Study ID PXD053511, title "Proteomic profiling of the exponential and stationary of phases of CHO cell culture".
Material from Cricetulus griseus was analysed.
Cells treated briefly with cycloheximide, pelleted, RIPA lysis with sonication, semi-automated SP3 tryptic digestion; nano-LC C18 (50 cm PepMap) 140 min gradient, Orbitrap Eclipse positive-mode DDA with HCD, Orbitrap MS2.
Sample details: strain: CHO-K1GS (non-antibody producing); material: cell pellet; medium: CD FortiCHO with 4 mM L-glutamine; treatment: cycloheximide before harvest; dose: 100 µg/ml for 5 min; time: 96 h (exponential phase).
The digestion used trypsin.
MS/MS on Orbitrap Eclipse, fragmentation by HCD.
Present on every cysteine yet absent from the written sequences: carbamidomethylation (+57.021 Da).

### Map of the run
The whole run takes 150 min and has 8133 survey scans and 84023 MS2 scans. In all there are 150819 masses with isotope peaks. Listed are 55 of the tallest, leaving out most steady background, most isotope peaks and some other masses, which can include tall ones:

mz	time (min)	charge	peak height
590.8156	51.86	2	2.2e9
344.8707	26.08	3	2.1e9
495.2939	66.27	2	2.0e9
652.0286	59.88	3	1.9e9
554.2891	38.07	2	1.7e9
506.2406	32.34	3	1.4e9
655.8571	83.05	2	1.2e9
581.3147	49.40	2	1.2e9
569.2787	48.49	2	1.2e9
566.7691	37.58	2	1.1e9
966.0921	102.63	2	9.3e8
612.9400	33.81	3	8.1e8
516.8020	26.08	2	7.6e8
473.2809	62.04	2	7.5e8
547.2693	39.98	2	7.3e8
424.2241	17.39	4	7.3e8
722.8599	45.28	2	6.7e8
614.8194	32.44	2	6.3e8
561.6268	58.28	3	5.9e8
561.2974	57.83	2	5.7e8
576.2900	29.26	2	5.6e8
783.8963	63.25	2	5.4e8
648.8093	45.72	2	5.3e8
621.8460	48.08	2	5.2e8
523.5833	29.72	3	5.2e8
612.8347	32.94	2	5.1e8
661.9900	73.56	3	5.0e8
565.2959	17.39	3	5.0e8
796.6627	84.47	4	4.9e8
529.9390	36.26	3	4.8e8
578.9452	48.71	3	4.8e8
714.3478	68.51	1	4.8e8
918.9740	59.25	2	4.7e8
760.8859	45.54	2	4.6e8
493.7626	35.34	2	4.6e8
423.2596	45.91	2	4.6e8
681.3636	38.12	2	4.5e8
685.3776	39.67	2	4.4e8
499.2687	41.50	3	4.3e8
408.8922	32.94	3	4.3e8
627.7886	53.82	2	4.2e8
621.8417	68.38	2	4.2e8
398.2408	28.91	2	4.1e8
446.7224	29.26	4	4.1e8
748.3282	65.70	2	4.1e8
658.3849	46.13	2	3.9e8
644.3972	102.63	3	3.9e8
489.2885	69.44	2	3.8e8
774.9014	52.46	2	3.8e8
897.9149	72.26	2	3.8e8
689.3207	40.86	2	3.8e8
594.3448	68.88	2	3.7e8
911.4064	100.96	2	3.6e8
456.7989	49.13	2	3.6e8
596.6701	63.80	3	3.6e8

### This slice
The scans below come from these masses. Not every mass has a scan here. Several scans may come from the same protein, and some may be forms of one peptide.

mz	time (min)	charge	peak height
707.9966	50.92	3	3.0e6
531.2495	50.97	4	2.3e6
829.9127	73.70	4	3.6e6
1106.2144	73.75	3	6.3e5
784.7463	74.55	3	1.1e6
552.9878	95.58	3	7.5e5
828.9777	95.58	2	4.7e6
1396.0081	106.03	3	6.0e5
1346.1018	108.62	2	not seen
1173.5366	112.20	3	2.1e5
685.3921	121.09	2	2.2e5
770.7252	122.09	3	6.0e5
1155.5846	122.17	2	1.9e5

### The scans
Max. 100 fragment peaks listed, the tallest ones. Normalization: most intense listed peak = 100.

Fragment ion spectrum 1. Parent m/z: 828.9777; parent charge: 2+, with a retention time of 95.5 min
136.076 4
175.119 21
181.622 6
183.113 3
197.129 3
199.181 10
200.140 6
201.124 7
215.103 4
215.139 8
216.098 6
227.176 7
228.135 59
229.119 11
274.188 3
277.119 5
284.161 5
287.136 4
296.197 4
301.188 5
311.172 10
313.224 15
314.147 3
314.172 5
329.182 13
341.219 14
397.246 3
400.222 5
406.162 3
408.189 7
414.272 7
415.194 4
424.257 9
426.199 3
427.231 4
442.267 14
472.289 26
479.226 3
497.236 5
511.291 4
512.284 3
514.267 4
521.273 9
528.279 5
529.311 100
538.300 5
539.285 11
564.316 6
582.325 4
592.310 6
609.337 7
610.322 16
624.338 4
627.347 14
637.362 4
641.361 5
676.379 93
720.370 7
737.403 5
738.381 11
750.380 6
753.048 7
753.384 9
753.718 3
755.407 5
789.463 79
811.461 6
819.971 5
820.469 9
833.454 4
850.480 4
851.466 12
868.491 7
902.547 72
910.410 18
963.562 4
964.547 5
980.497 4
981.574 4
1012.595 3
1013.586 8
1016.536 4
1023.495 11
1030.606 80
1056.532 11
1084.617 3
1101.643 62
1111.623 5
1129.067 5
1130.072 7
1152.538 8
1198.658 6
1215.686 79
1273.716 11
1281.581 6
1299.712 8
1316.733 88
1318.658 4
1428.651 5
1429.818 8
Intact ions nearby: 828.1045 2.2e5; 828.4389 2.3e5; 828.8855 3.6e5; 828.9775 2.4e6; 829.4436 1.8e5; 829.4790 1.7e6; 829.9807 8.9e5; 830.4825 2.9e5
Possible sequences:
#1 GGLLTNAQLLFGPTVR (prob. 99%)
Assignments: y1+ at 175.119, y2+ at 274.188, y4+ at 472.289, y5+ at 529.311, y6+ at 676.379, y7+ at 789.463, y8+ at 902.547, y9+ at 1030.606, y10+ at 1101.643, y11+ at 1215.686, y12+ at 1316.733, y13+ at 1429.818, b3+ at 228.135, b4+ at 341.219, b5+ at 442.267, b7+ at 627.347, b8+ at 755.407, b9+ at 868.491, b10+ at 981.574, y5-NH3+ at 512.284, y9-H2O+ at 1012.595, y9-NH3+ at 1013.586, y10-NH3+ at 1084.617, y11-NH3+ at 1198.658, y12-NH3+ at 1299.712, b5-H2O+ at 424.257, b6-H2O+ at 538.300, b6-NH3+ at 539.285, b7-H2O+ at 609.337, b7-NH3+ at 610.322, b8-NH3+ at 738.381, b9-H2O+ at 850.480, b9-NH3+ at 851.466, b10-H2O+ at 963.562, b10-NH3+ at 964.547, b11-NH3+ at 1111.623, a3+ at 200.140, a4+ at 313.224, a5+ at 414.272, precursor-H2O++ at 819.971, precursor-NH3++ at 820.469, internal-TV-H2O at 183.113, internal-LT-H2O at 197.129, internal-LL-CO at 199.181, internal-TV at 201.124, internal-LT at 215.139, internal-TN at 216.098, internal-LL at 227.176, internal-TNA at 287.136, internal-LTN-H2O at 311.172, internal-NAQ at 314.147, internal-LTN at 329.182, internal-LTNA at 400.222, internal-TNAQ at 415.194, internal-NAQL at 427.231
Likely interfering peptide: VEFEELCADLFER/2 at m/z 828.88, with b2+ at 229.119, y4+ at 564.316, y6+ at 750.380, y7+ at 910.410, y8+ at 1023.495, y9+ at 1152.538, y10+ at 1281.581, y11+ at 1428.651

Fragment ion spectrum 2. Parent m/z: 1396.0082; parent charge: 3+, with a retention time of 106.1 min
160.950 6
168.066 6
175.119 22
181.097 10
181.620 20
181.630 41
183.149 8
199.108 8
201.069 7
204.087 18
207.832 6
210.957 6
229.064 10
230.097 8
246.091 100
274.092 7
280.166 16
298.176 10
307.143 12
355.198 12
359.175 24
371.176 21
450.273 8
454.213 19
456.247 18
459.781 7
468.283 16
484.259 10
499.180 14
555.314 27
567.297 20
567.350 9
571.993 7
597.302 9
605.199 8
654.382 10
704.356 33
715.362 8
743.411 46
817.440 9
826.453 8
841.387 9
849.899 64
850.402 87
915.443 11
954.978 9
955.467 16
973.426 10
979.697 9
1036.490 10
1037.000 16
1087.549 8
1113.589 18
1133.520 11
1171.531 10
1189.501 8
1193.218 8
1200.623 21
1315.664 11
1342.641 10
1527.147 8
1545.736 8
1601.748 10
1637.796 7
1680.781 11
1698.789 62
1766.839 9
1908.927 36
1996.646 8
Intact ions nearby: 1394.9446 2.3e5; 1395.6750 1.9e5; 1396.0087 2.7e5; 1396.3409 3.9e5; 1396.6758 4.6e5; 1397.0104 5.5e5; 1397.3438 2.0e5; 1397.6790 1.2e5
Possible sequences:
#1 MNIPTVGIVDTNCNPCLITYPIPGNDDSPQAIHLFCK as its M+1 isotope (prob. 90%)
Assignments: y2+ at 307.143, y3+ at 454.213, y4+ at 567.297, y5+ at 704.356, y6+ at 817.440, y9+ at 1113.589, y10+ at 1200.623, y14+ at 1601.748, y15+ at 1698.789, y15++ at 849.899, y17+ at 1908.927, y17++ at 954.978, y18++ at 1036.490, b2+ at 246.091, b3+ at 359.175, b8+ at 826.453, y15-H2O+ at 1680.781, y15-NH3++ at 841.387, b2-NH3+ at 229.064, internal-PT-H2O at 181.097, internal-PT at 199.108, internal-PTV-H2O at 280.166, internal-PTV at 298.176, internal-PTVG at 355.198, internal-PCL at 371.176, internal-PTVGI at 468.283, internal-PCLI at 484.259, internal-PGNDD at 499.180, internal-PTVGIV at 567.350, y15++ 13C at 850.402, y18++ 13C at 1037.000

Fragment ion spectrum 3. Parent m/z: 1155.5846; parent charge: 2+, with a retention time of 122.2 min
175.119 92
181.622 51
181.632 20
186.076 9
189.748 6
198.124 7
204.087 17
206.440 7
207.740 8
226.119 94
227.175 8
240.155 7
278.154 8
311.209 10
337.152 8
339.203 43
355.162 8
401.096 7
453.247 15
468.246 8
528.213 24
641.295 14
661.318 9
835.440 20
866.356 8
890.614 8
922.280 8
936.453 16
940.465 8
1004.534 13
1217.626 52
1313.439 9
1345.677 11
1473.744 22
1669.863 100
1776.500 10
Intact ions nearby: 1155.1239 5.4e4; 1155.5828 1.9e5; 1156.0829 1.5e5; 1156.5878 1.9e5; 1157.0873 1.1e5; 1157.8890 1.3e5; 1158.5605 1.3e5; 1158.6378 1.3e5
Possible sequences:
#1 [+42.0106]-MEPQLPVGAQPLAMVEGLEMK (prob. 90%)
Assignments: y2+ at 278.154, y8+ at 936.453, y11+ at 1217.626, y12+ at 1345.677, y14+ at 1473.744, y16+ at 1669.863, y16++ at 835.440, y19++ at 1004.534, b4+ at 528.213, b5+ at 641.295, internal-EPQ-H2O at 337.152, internal-PQL at 339.203, internal-EPQ at 355.162, internal-PVGAQ at 453.247, internal-EPQL at 468.246

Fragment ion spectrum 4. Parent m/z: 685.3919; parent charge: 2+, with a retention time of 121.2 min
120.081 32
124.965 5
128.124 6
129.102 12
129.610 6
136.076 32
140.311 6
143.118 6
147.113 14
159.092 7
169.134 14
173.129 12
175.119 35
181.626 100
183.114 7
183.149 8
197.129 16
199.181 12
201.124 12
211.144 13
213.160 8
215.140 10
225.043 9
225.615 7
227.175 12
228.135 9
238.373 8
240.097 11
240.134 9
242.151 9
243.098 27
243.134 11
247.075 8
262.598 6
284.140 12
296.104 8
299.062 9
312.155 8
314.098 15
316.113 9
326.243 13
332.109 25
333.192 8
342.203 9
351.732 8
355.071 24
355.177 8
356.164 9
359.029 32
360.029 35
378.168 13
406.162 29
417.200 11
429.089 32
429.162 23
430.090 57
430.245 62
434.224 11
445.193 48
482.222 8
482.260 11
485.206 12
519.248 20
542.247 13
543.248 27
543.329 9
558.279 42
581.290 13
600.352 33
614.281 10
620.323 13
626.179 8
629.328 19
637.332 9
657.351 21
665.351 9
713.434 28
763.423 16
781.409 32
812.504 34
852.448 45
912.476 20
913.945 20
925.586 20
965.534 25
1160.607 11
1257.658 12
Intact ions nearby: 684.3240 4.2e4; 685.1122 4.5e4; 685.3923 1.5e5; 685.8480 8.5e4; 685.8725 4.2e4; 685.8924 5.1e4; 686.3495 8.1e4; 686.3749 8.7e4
Possible sequences:
#1 ICRQVISQLPR (prob. 90%)
Assignments: y1+ at 175.119, y5+ at 600.352, y6+ at 713.434, y7+ at 812.504, b4+ at 558.279, b5+ at 657.351

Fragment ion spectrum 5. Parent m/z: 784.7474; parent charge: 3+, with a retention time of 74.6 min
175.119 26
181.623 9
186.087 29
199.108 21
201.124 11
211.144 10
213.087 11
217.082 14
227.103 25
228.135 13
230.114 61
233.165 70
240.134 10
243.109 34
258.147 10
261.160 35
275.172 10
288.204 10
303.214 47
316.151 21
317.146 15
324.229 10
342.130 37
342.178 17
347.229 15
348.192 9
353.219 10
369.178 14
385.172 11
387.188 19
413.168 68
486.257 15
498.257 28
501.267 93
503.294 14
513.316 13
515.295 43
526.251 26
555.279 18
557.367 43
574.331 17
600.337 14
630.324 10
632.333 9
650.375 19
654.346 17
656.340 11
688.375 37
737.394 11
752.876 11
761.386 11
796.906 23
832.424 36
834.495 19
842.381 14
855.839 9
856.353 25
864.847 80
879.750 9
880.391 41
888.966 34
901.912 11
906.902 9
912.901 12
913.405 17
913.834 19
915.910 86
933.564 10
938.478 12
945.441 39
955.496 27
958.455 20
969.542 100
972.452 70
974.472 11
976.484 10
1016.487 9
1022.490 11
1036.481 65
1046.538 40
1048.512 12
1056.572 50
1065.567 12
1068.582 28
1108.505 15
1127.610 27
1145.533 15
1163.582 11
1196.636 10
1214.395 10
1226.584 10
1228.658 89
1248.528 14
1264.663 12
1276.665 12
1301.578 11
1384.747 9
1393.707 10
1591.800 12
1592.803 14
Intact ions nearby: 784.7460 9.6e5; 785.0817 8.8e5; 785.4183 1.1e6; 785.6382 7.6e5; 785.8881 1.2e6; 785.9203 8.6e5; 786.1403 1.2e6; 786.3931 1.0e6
Possible sequences:
#1 FLSEVLAAQEAQSQLHVPEQK (prob. 99%)
Assignments: y2+ at 275.172, y4+ at 501.267, y5+ at 600.337, y6+ at 737.394, y9+ at 1065.567, y11+ at 1264.663, y12+ at 1393.707, y13++ at 761.386, y14+ at 1592.803, y14++ at 796.906, y15++ at 832.424, y16++ at 888.966, y19++ at 1046.538, b2+ at 261.160, b3+ at 348.192, y2-NH3+ at 258.147, y3-NH3+ at 387.188, y13-NH3++ at 752.876, a2+ at 233.165

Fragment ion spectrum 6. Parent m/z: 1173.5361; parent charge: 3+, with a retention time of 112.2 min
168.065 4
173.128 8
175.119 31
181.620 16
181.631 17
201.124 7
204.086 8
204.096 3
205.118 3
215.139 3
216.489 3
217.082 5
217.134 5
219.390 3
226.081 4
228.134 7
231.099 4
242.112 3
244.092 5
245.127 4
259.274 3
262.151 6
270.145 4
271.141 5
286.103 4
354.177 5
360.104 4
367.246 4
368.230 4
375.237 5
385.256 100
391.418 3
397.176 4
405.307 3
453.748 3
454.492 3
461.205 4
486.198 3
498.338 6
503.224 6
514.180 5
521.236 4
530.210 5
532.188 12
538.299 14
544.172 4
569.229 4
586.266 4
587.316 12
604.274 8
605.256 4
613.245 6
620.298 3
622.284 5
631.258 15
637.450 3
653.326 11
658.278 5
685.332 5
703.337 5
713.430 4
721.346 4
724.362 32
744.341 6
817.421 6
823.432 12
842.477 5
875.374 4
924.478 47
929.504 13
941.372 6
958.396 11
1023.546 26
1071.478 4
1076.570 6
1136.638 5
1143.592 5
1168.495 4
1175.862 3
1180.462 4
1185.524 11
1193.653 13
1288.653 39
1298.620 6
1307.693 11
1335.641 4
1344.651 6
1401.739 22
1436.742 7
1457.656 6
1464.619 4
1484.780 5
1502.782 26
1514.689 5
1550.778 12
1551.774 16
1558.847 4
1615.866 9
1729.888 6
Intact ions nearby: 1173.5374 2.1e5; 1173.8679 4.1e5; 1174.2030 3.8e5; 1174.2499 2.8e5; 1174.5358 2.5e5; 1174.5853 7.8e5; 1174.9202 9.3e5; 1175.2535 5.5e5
Possible sequences:
#1 TDEDAVLMDGMTESDTASVNENGLVTVADYISR (prob. 99%)
Assignments: y1+ at 175.119, y2+ at 262.151, y3+ at 375.237, y4+ at 538.299, y5+ at 653.326, y6+ at 724.362, y7+ at 823.432, y8+ at 924.478, y9+ at 1023.546, y10+ at 1136.638, y11+ at 1193.653, y12+ at 1307.693, y13+ at 1436.742, y14+ at 1550.778, b2+ at 217.082, b5+ at 532.188, b6+ at 631.258, b7+ at 744.341, b8+ at 875.374, y2-NH3+ at 245.127, b5-H2O+ at 514.180, b6-H2O+ at 613.245, internal-DED at 360.104, y14+ 13C at 1551.774
Likely interfering peptide: TVSYNGVLGPECGTENLNLTLDPFSENTIPLR/3 at m/z 1174.25, with b2+ at 201.124, y3+ at 385.256, y4+ at 498.338, b6+ at 622.284, y6+ at 713.430, y7+ at 842.477, y8+ at 929.504, y9+ at 1076.570, y11+ at 1288.653, y12+ at 1401.739, y13+ at 1502.782, y14+ at 1615.866

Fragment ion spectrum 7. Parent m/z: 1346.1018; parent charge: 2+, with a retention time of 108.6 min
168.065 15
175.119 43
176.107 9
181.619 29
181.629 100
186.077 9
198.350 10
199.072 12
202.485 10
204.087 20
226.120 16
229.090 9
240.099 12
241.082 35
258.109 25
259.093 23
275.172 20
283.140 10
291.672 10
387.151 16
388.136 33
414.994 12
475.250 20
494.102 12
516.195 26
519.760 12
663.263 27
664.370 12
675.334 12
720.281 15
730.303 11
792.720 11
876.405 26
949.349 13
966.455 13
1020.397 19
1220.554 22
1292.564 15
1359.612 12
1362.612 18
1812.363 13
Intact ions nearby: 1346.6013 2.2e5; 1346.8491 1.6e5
Possible sequences: no peptide assigned

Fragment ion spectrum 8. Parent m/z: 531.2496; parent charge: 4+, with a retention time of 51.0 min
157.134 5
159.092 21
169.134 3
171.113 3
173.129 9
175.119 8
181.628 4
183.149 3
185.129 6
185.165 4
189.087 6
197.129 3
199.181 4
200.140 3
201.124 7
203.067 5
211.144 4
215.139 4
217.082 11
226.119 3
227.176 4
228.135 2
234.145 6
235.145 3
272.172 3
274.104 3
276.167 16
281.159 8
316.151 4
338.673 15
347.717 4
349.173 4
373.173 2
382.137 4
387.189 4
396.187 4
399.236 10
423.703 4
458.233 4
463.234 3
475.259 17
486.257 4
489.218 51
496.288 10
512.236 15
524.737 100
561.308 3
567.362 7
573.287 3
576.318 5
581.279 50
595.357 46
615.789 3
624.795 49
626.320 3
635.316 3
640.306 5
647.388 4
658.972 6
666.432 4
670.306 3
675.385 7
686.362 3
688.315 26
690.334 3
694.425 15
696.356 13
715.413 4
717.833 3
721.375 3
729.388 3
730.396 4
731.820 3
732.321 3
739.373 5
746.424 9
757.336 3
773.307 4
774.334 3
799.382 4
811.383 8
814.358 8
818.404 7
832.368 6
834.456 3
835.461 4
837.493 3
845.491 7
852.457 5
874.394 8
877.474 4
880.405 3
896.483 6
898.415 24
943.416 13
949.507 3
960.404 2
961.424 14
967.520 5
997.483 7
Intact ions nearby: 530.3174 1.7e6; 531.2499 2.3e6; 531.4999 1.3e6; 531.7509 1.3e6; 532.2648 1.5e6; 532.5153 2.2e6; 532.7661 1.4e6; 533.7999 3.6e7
Possible sequences:
#1 KDELSDWSLAGEDDRETR (prob. 99%)
Assignments: y1+ at 175.119, y2+ at 276.167, y4+ at 561.308, y4++ at 281.159, y5++ at 338.673, y5+++ at 226.119, y6++ at 396.187, y8++ at 489.218, y9++ at 524.737, y10++ at 581.279, y11++ at 624.795, y12++ at 717.833, b3+ at 373.173, b4+ at 486.257, b5+ at 573.287, b6+ at 688.315, b7+ at 874.394, b8+ at 961.424, y6-NH3+ at 774.334, y8-NH3+ at 960.404, y11-H2O++ at 615.789, b6-H2O+ at 670.306, b8-H2O+ at 943.416, internal-LA-CO at 157.134, internal-LS-CO at 173.129, internal-LA at 185.129, internal-LS at 201.124, internal-SD at 203.067, internal-LSD at 316.151, immonium W at 159.092

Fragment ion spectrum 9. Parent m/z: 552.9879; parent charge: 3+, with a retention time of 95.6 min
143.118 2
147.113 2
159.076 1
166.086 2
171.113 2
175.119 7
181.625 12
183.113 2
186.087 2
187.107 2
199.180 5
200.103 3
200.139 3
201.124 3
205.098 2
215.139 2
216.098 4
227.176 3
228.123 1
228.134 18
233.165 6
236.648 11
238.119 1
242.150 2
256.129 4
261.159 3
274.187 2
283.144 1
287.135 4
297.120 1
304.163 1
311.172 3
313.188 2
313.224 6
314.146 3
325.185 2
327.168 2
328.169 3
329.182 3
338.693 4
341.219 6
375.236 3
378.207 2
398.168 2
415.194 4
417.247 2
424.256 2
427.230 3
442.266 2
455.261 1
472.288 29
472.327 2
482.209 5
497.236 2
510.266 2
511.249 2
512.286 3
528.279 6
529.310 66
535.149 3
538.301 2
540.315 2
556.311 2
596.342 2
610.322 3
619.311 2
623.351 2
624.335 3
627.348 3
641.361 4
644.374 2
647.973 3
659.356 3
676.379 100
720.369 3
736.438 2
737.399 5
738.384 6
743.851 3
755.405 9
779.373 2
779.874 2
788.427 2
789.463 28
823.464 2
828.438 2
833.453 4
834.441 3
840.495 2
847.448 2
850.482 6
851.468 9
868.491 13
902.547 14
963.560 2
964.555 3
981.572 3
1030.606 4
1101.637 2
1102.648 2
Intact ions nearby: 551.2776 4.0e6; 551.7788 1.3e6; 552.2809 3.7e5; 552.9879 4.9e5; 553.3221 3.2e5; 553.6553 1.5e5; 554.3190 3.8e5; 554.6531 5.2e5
The same neutral mass as scan 1, in a different charge state and at about the same time. Recurring here: scan 1's y2+, y4+, y5+, y6+, y7+, y8+, y9+ and y10+.
Possible sequences:
#1 GGLLTNAQLLFGPTVR (prob. 99%)
Assignments: y1+ at 175.119, y2+ at 274.187, y3+ at 375.236, y4+ at 472.288, y4++ at 236.648, y5+ at 529.310, y6+ at 676.379, y6++ at 338.693, y7+ at 789.463, y8+ at 902.547, y9+ at 1030.606, y10+ at 1101.637, b3+ at 228.134, b4+ at 341.219, b5+ at 442.266, b6+ at 556.311, b7+ at 627.348, b8+ at 755.405, b9+ at 868.491, b10+ at 981.572, y4-NH3+ at 455.261, y5-NH3+ at 512.286, y6-NH3+ at 659.356, b5-H2O+ at 424.256, b6-H2O+ at 538.301, b7-NH3+ at 610.322, b8-H2O+ at 737.399, b8-NH3+ at 738.384, b9-H2O+ at 850.482, b9-NH3+ at 851.468, b10-H2O+ at 963.560, b10-NH3+ at 964.555, a3+ at 200.139, a4+ at 313.224, a9+ at 840.495, internal-GL-CO at 143.118, internal-GL at 171.113, internal-TV-H2O at 183.113, internal-NA at 186.087, internal-LL-CO at 199.180, internal-AQ at 200.103, internal-TV at 201.124, internal-FG at 205.098, internal-LT at 215.139, internal-TN at 216.098, internal-LL at 227.176, internal-LF-CO at 233.165, internal-GPT-H2O at 238.119, internal-QL at 242.150, internal-GPT at 256.129, internal-LF at 261.159, internal-TNA at 287.135, internal-LTN-H2O at 311.172, internal-AQL at 313.188, internal-NAQ at 314.146, internal-LTN at 329.182, internal-TNAQ at 415.194, internal-NAQL at 427.230, y10+ 13C at 1102.648

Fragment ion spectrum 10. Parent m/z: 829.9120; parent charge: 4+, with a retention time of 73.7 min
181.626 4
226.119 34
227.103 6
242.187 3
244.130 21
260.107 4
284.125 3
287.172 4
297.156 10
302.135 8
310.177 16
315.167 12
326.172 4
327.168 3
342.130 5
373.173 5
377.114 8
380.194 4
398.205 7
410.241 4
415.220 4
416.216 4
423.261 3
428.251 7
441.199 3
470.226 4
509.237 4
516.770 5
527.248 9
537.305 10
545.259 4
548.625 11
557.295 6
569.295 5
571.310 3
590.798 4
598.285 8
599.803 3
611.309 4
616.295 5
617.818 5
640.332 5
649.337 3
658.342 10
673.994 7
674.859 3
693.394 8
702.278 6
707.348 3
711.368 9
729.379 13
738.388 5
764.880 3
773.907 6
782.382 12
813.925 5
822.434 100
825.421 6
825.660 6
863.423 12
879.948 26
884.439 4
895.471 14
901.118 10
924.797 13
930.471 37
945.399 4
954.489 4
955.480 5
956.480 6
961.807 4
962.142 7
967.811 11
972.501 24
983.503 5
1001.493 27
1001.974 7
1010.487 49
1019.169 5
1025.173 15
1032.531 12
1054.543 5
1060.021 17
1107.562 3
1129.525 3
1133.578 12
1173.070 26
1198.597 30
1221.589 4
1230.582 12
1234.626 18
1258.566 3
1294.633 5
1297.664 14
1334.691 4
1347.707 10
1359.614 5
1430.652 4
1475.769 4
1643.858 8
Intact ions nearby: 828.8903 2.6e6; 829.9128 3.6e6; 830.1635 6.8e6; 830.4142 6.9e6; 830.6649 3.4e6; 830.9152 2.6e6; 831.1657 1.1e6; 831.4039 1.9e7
Possible sequences:
#1 GSVATEALKDPEVCTDPAQLTTHAMGVNIYK (prob. 99%)
Assignments: y2+ at 310.177, y3+ at 423.261, y4+ at 537.305, y6+ at 693.394, y8+ at 895.471, y9+ at 1032.531, y9++ at 516.770, y10+ at 1133.578, y11+ at 1234.626, y11++ at 617.818, y12+ at 1347.707, y13+ at 1475.769, y13++ at 738.388, y14++ at 773.907, y15+ at 1643.858, y15++ at 822.434, y15+++ at 548.625, y16++ at 879.948, y17++ at 930.471, y18++ at 1010.487, y18+++ at 673.994, y19++ at 1060.021, y21++ at 1173.070, y21+++ at 782.382, y22++ at 1230.582, y23++ at 1294.633, y23+++ at 863.423, y24+++ at 901.118, y25+++ at 924.797, y26+++ at 967.811, y27+++ at 1001.493, y28+++ at 1025.173, b3+ at 244.130, b4+ at 315.167, b5+ at 416.216, b6+ at 545.259, b7+ at 616.295, b8+ at 729.379, b10+ at 972.501, b12+ at 1198.597, b12++ at 599.803, b13+ at 1297.664, b13++ at 649.337, y15-NH3++ at 813.925, y18-NH3++ at 1001.974, b3-H2O+ at 226.119, b4-H2O+ at 297.156, b5-H2O+ at 398.205, b6-H2O+ at 527.248, b7-H2O+ at 598.285, b8-H2O+ at 711.368, b10-H2O+ at 954.489, b10-NH3+ at 955.480, b12-H2O++ at 590.798, b13-H2O++ at 640.332, a4+ at 287.172, precursor-NH3++++ at 825.660, internal-PE at 227.103, internal-LK at 242.187, internal-VC at 260.107, internal-DPA at 284.125, internal-ATE at 302.135, internal-PEV at 326.172, internal-DPE at 342.130, internal-ATEA at 373.173, internal-CTD at 377.114, internal-PAQL at 410.241, internal-TEAL at 415.220, internal-ALKD at 428.251, internal-DPEV at 441.199, internal-KDPE at 470.226, internal-PEVCTD at 702.278, b10-NH3+ 13C at 956.480

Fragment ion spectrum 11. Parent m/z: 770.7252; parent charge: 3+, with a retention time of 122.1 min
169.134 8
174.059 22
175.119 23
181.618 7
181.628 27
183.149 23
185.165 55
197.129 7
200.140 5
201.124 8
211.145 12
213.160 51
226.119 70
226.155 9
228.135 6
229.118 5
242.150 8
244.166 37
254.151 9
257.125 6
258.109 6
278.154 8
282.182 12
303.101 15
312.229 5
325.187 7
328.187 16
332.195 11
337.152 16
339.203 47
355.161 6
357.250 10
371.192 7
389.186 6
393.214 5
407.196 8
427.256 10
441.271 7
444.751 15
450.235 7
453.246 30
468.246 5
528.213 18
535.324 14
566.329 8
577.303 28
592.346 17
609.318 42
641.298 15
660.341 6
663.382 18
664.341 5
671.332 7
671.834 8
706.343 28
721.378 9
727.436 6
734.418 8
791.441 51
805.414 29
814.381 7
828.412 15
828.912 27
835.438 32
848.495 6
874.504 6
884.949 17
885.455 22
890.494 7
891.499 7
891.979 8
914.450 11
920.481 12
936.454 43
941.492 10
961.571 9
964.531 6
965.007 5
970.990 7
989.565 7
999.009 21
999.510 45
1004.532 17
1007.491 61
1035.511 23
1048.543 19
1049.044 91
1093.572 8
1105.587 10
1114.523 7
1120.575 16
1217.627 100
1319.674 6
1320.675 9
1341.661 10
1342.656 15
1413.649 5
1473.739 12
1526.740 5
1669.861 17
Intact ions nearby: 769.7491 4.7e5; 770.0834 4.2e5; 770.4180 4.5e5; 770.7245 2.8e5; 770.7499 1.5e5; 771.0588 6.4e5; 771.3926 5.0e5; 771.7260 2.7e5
The same neutral mass as scan 3, in a different charge state and at about the same time. Recurring here: that scan's b5+, y2+, y8+, y11+, y14+, y16+, y16++ and y19++.
Possible sequences:
#1 [+42.0106]-MEPQLPVGAQPLAMVEGLEMK (prob. 99%)
Assignments: y2+ at 278.154, y3+ at 407.196, y5+ at 577.303, y6+ at 706.343, y7+ at 805.414, y8+ at 936.454, y9+ at 1007.491, y10+ at 1120.575, y11+ at 1217.627, y11++ at 609.318, y14+ at 1473.739, y16+ at 1669.861, y16++ at 835.438, y17++ at 891.979, y19++ at 1004.532, b1+ at 174.059, b2+ at 303.101, b4+ at 528.213, b5+ at 641.298, y3-H2O+ at 389.186, y12-H2O++ at 664.341, internal-VGA at 228.135, internal-PVG at 254.151, internal-GAQ at 257.125, internal-PLA at 282.182, internal-PVGA at 325.187, internal-EPQ-H2O at 337.152, internal-PQL at 339.203, internal-EPQ at 355.161, internal-PVGAQ at 453.246, internal-EPQL at 468.246, internal-PQLPV at 535.324, internal-PQLPVG at 592.346

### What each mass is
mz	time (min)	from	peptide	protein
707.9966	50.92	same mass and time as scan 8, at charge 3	KDELSDWSLAGEDDRETR	FXR1
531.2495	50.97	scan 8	KDELSDWSLAGEDDRETR	FXR1
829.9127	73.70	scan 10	GSVATEALKDPEVCTDPAQLTTHAMGVNIYK	Mrpl54
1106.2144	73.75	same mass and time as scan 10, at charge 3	GSVATEALKDPEVCTDPAQLTTHAMGVNIYK	Mrpl54
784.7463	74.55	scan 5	FLSEVLAAQEAQSQLHVPEQK	Ocrl
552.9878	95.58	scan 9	GGLLTNAQLLFGPTVR	Mrps2
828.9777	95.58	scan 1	GGLLTNAQLLFGPTVR	Mrps2
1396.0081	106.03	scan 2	MNIPTVGIVDTNCNPCLITYPIPGNDDSPQAIHLFCK as its M+1 isotope	Mrps2
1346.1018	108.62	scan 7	unlabelled	-
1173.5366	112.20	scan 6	TDEDAVLMDGMTESDTASVNENGLVTVADYISR	FXR1
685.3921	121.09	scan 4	ICRQVISQLPR	Ocrl
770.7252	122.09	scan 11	[+42.0106]-MEPQLPVGAQPLAMVEGLEMK	Ocrl
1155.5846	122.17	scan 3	[+42.0106]-MEPQLPVGAQPLAMVEGLEMK	Ocrl

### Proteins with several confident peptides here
- Scans 1, 2 and 9: 2 peptides of Small ribosomal subunit protein uS2m (Mrps2, A0A9J7JMF0). These scans cover residues 180-195 and 222-258 of its 301 residues.
- Scans 3, 4, 5 and 11: 3 peptides of Inositol polyphosphate 5-phosphatase OCRL (Ocrl, A0A8C2M2J4). These scans cover residues 1-21, 107-127 and 819-829 of its 900 residues.
- Scans 6 and 8: 2 peptides of RNA-binding protein FXR1 (FXR1, O70523). These scans cover residues 416-433 and 511-543 of its 621 residues.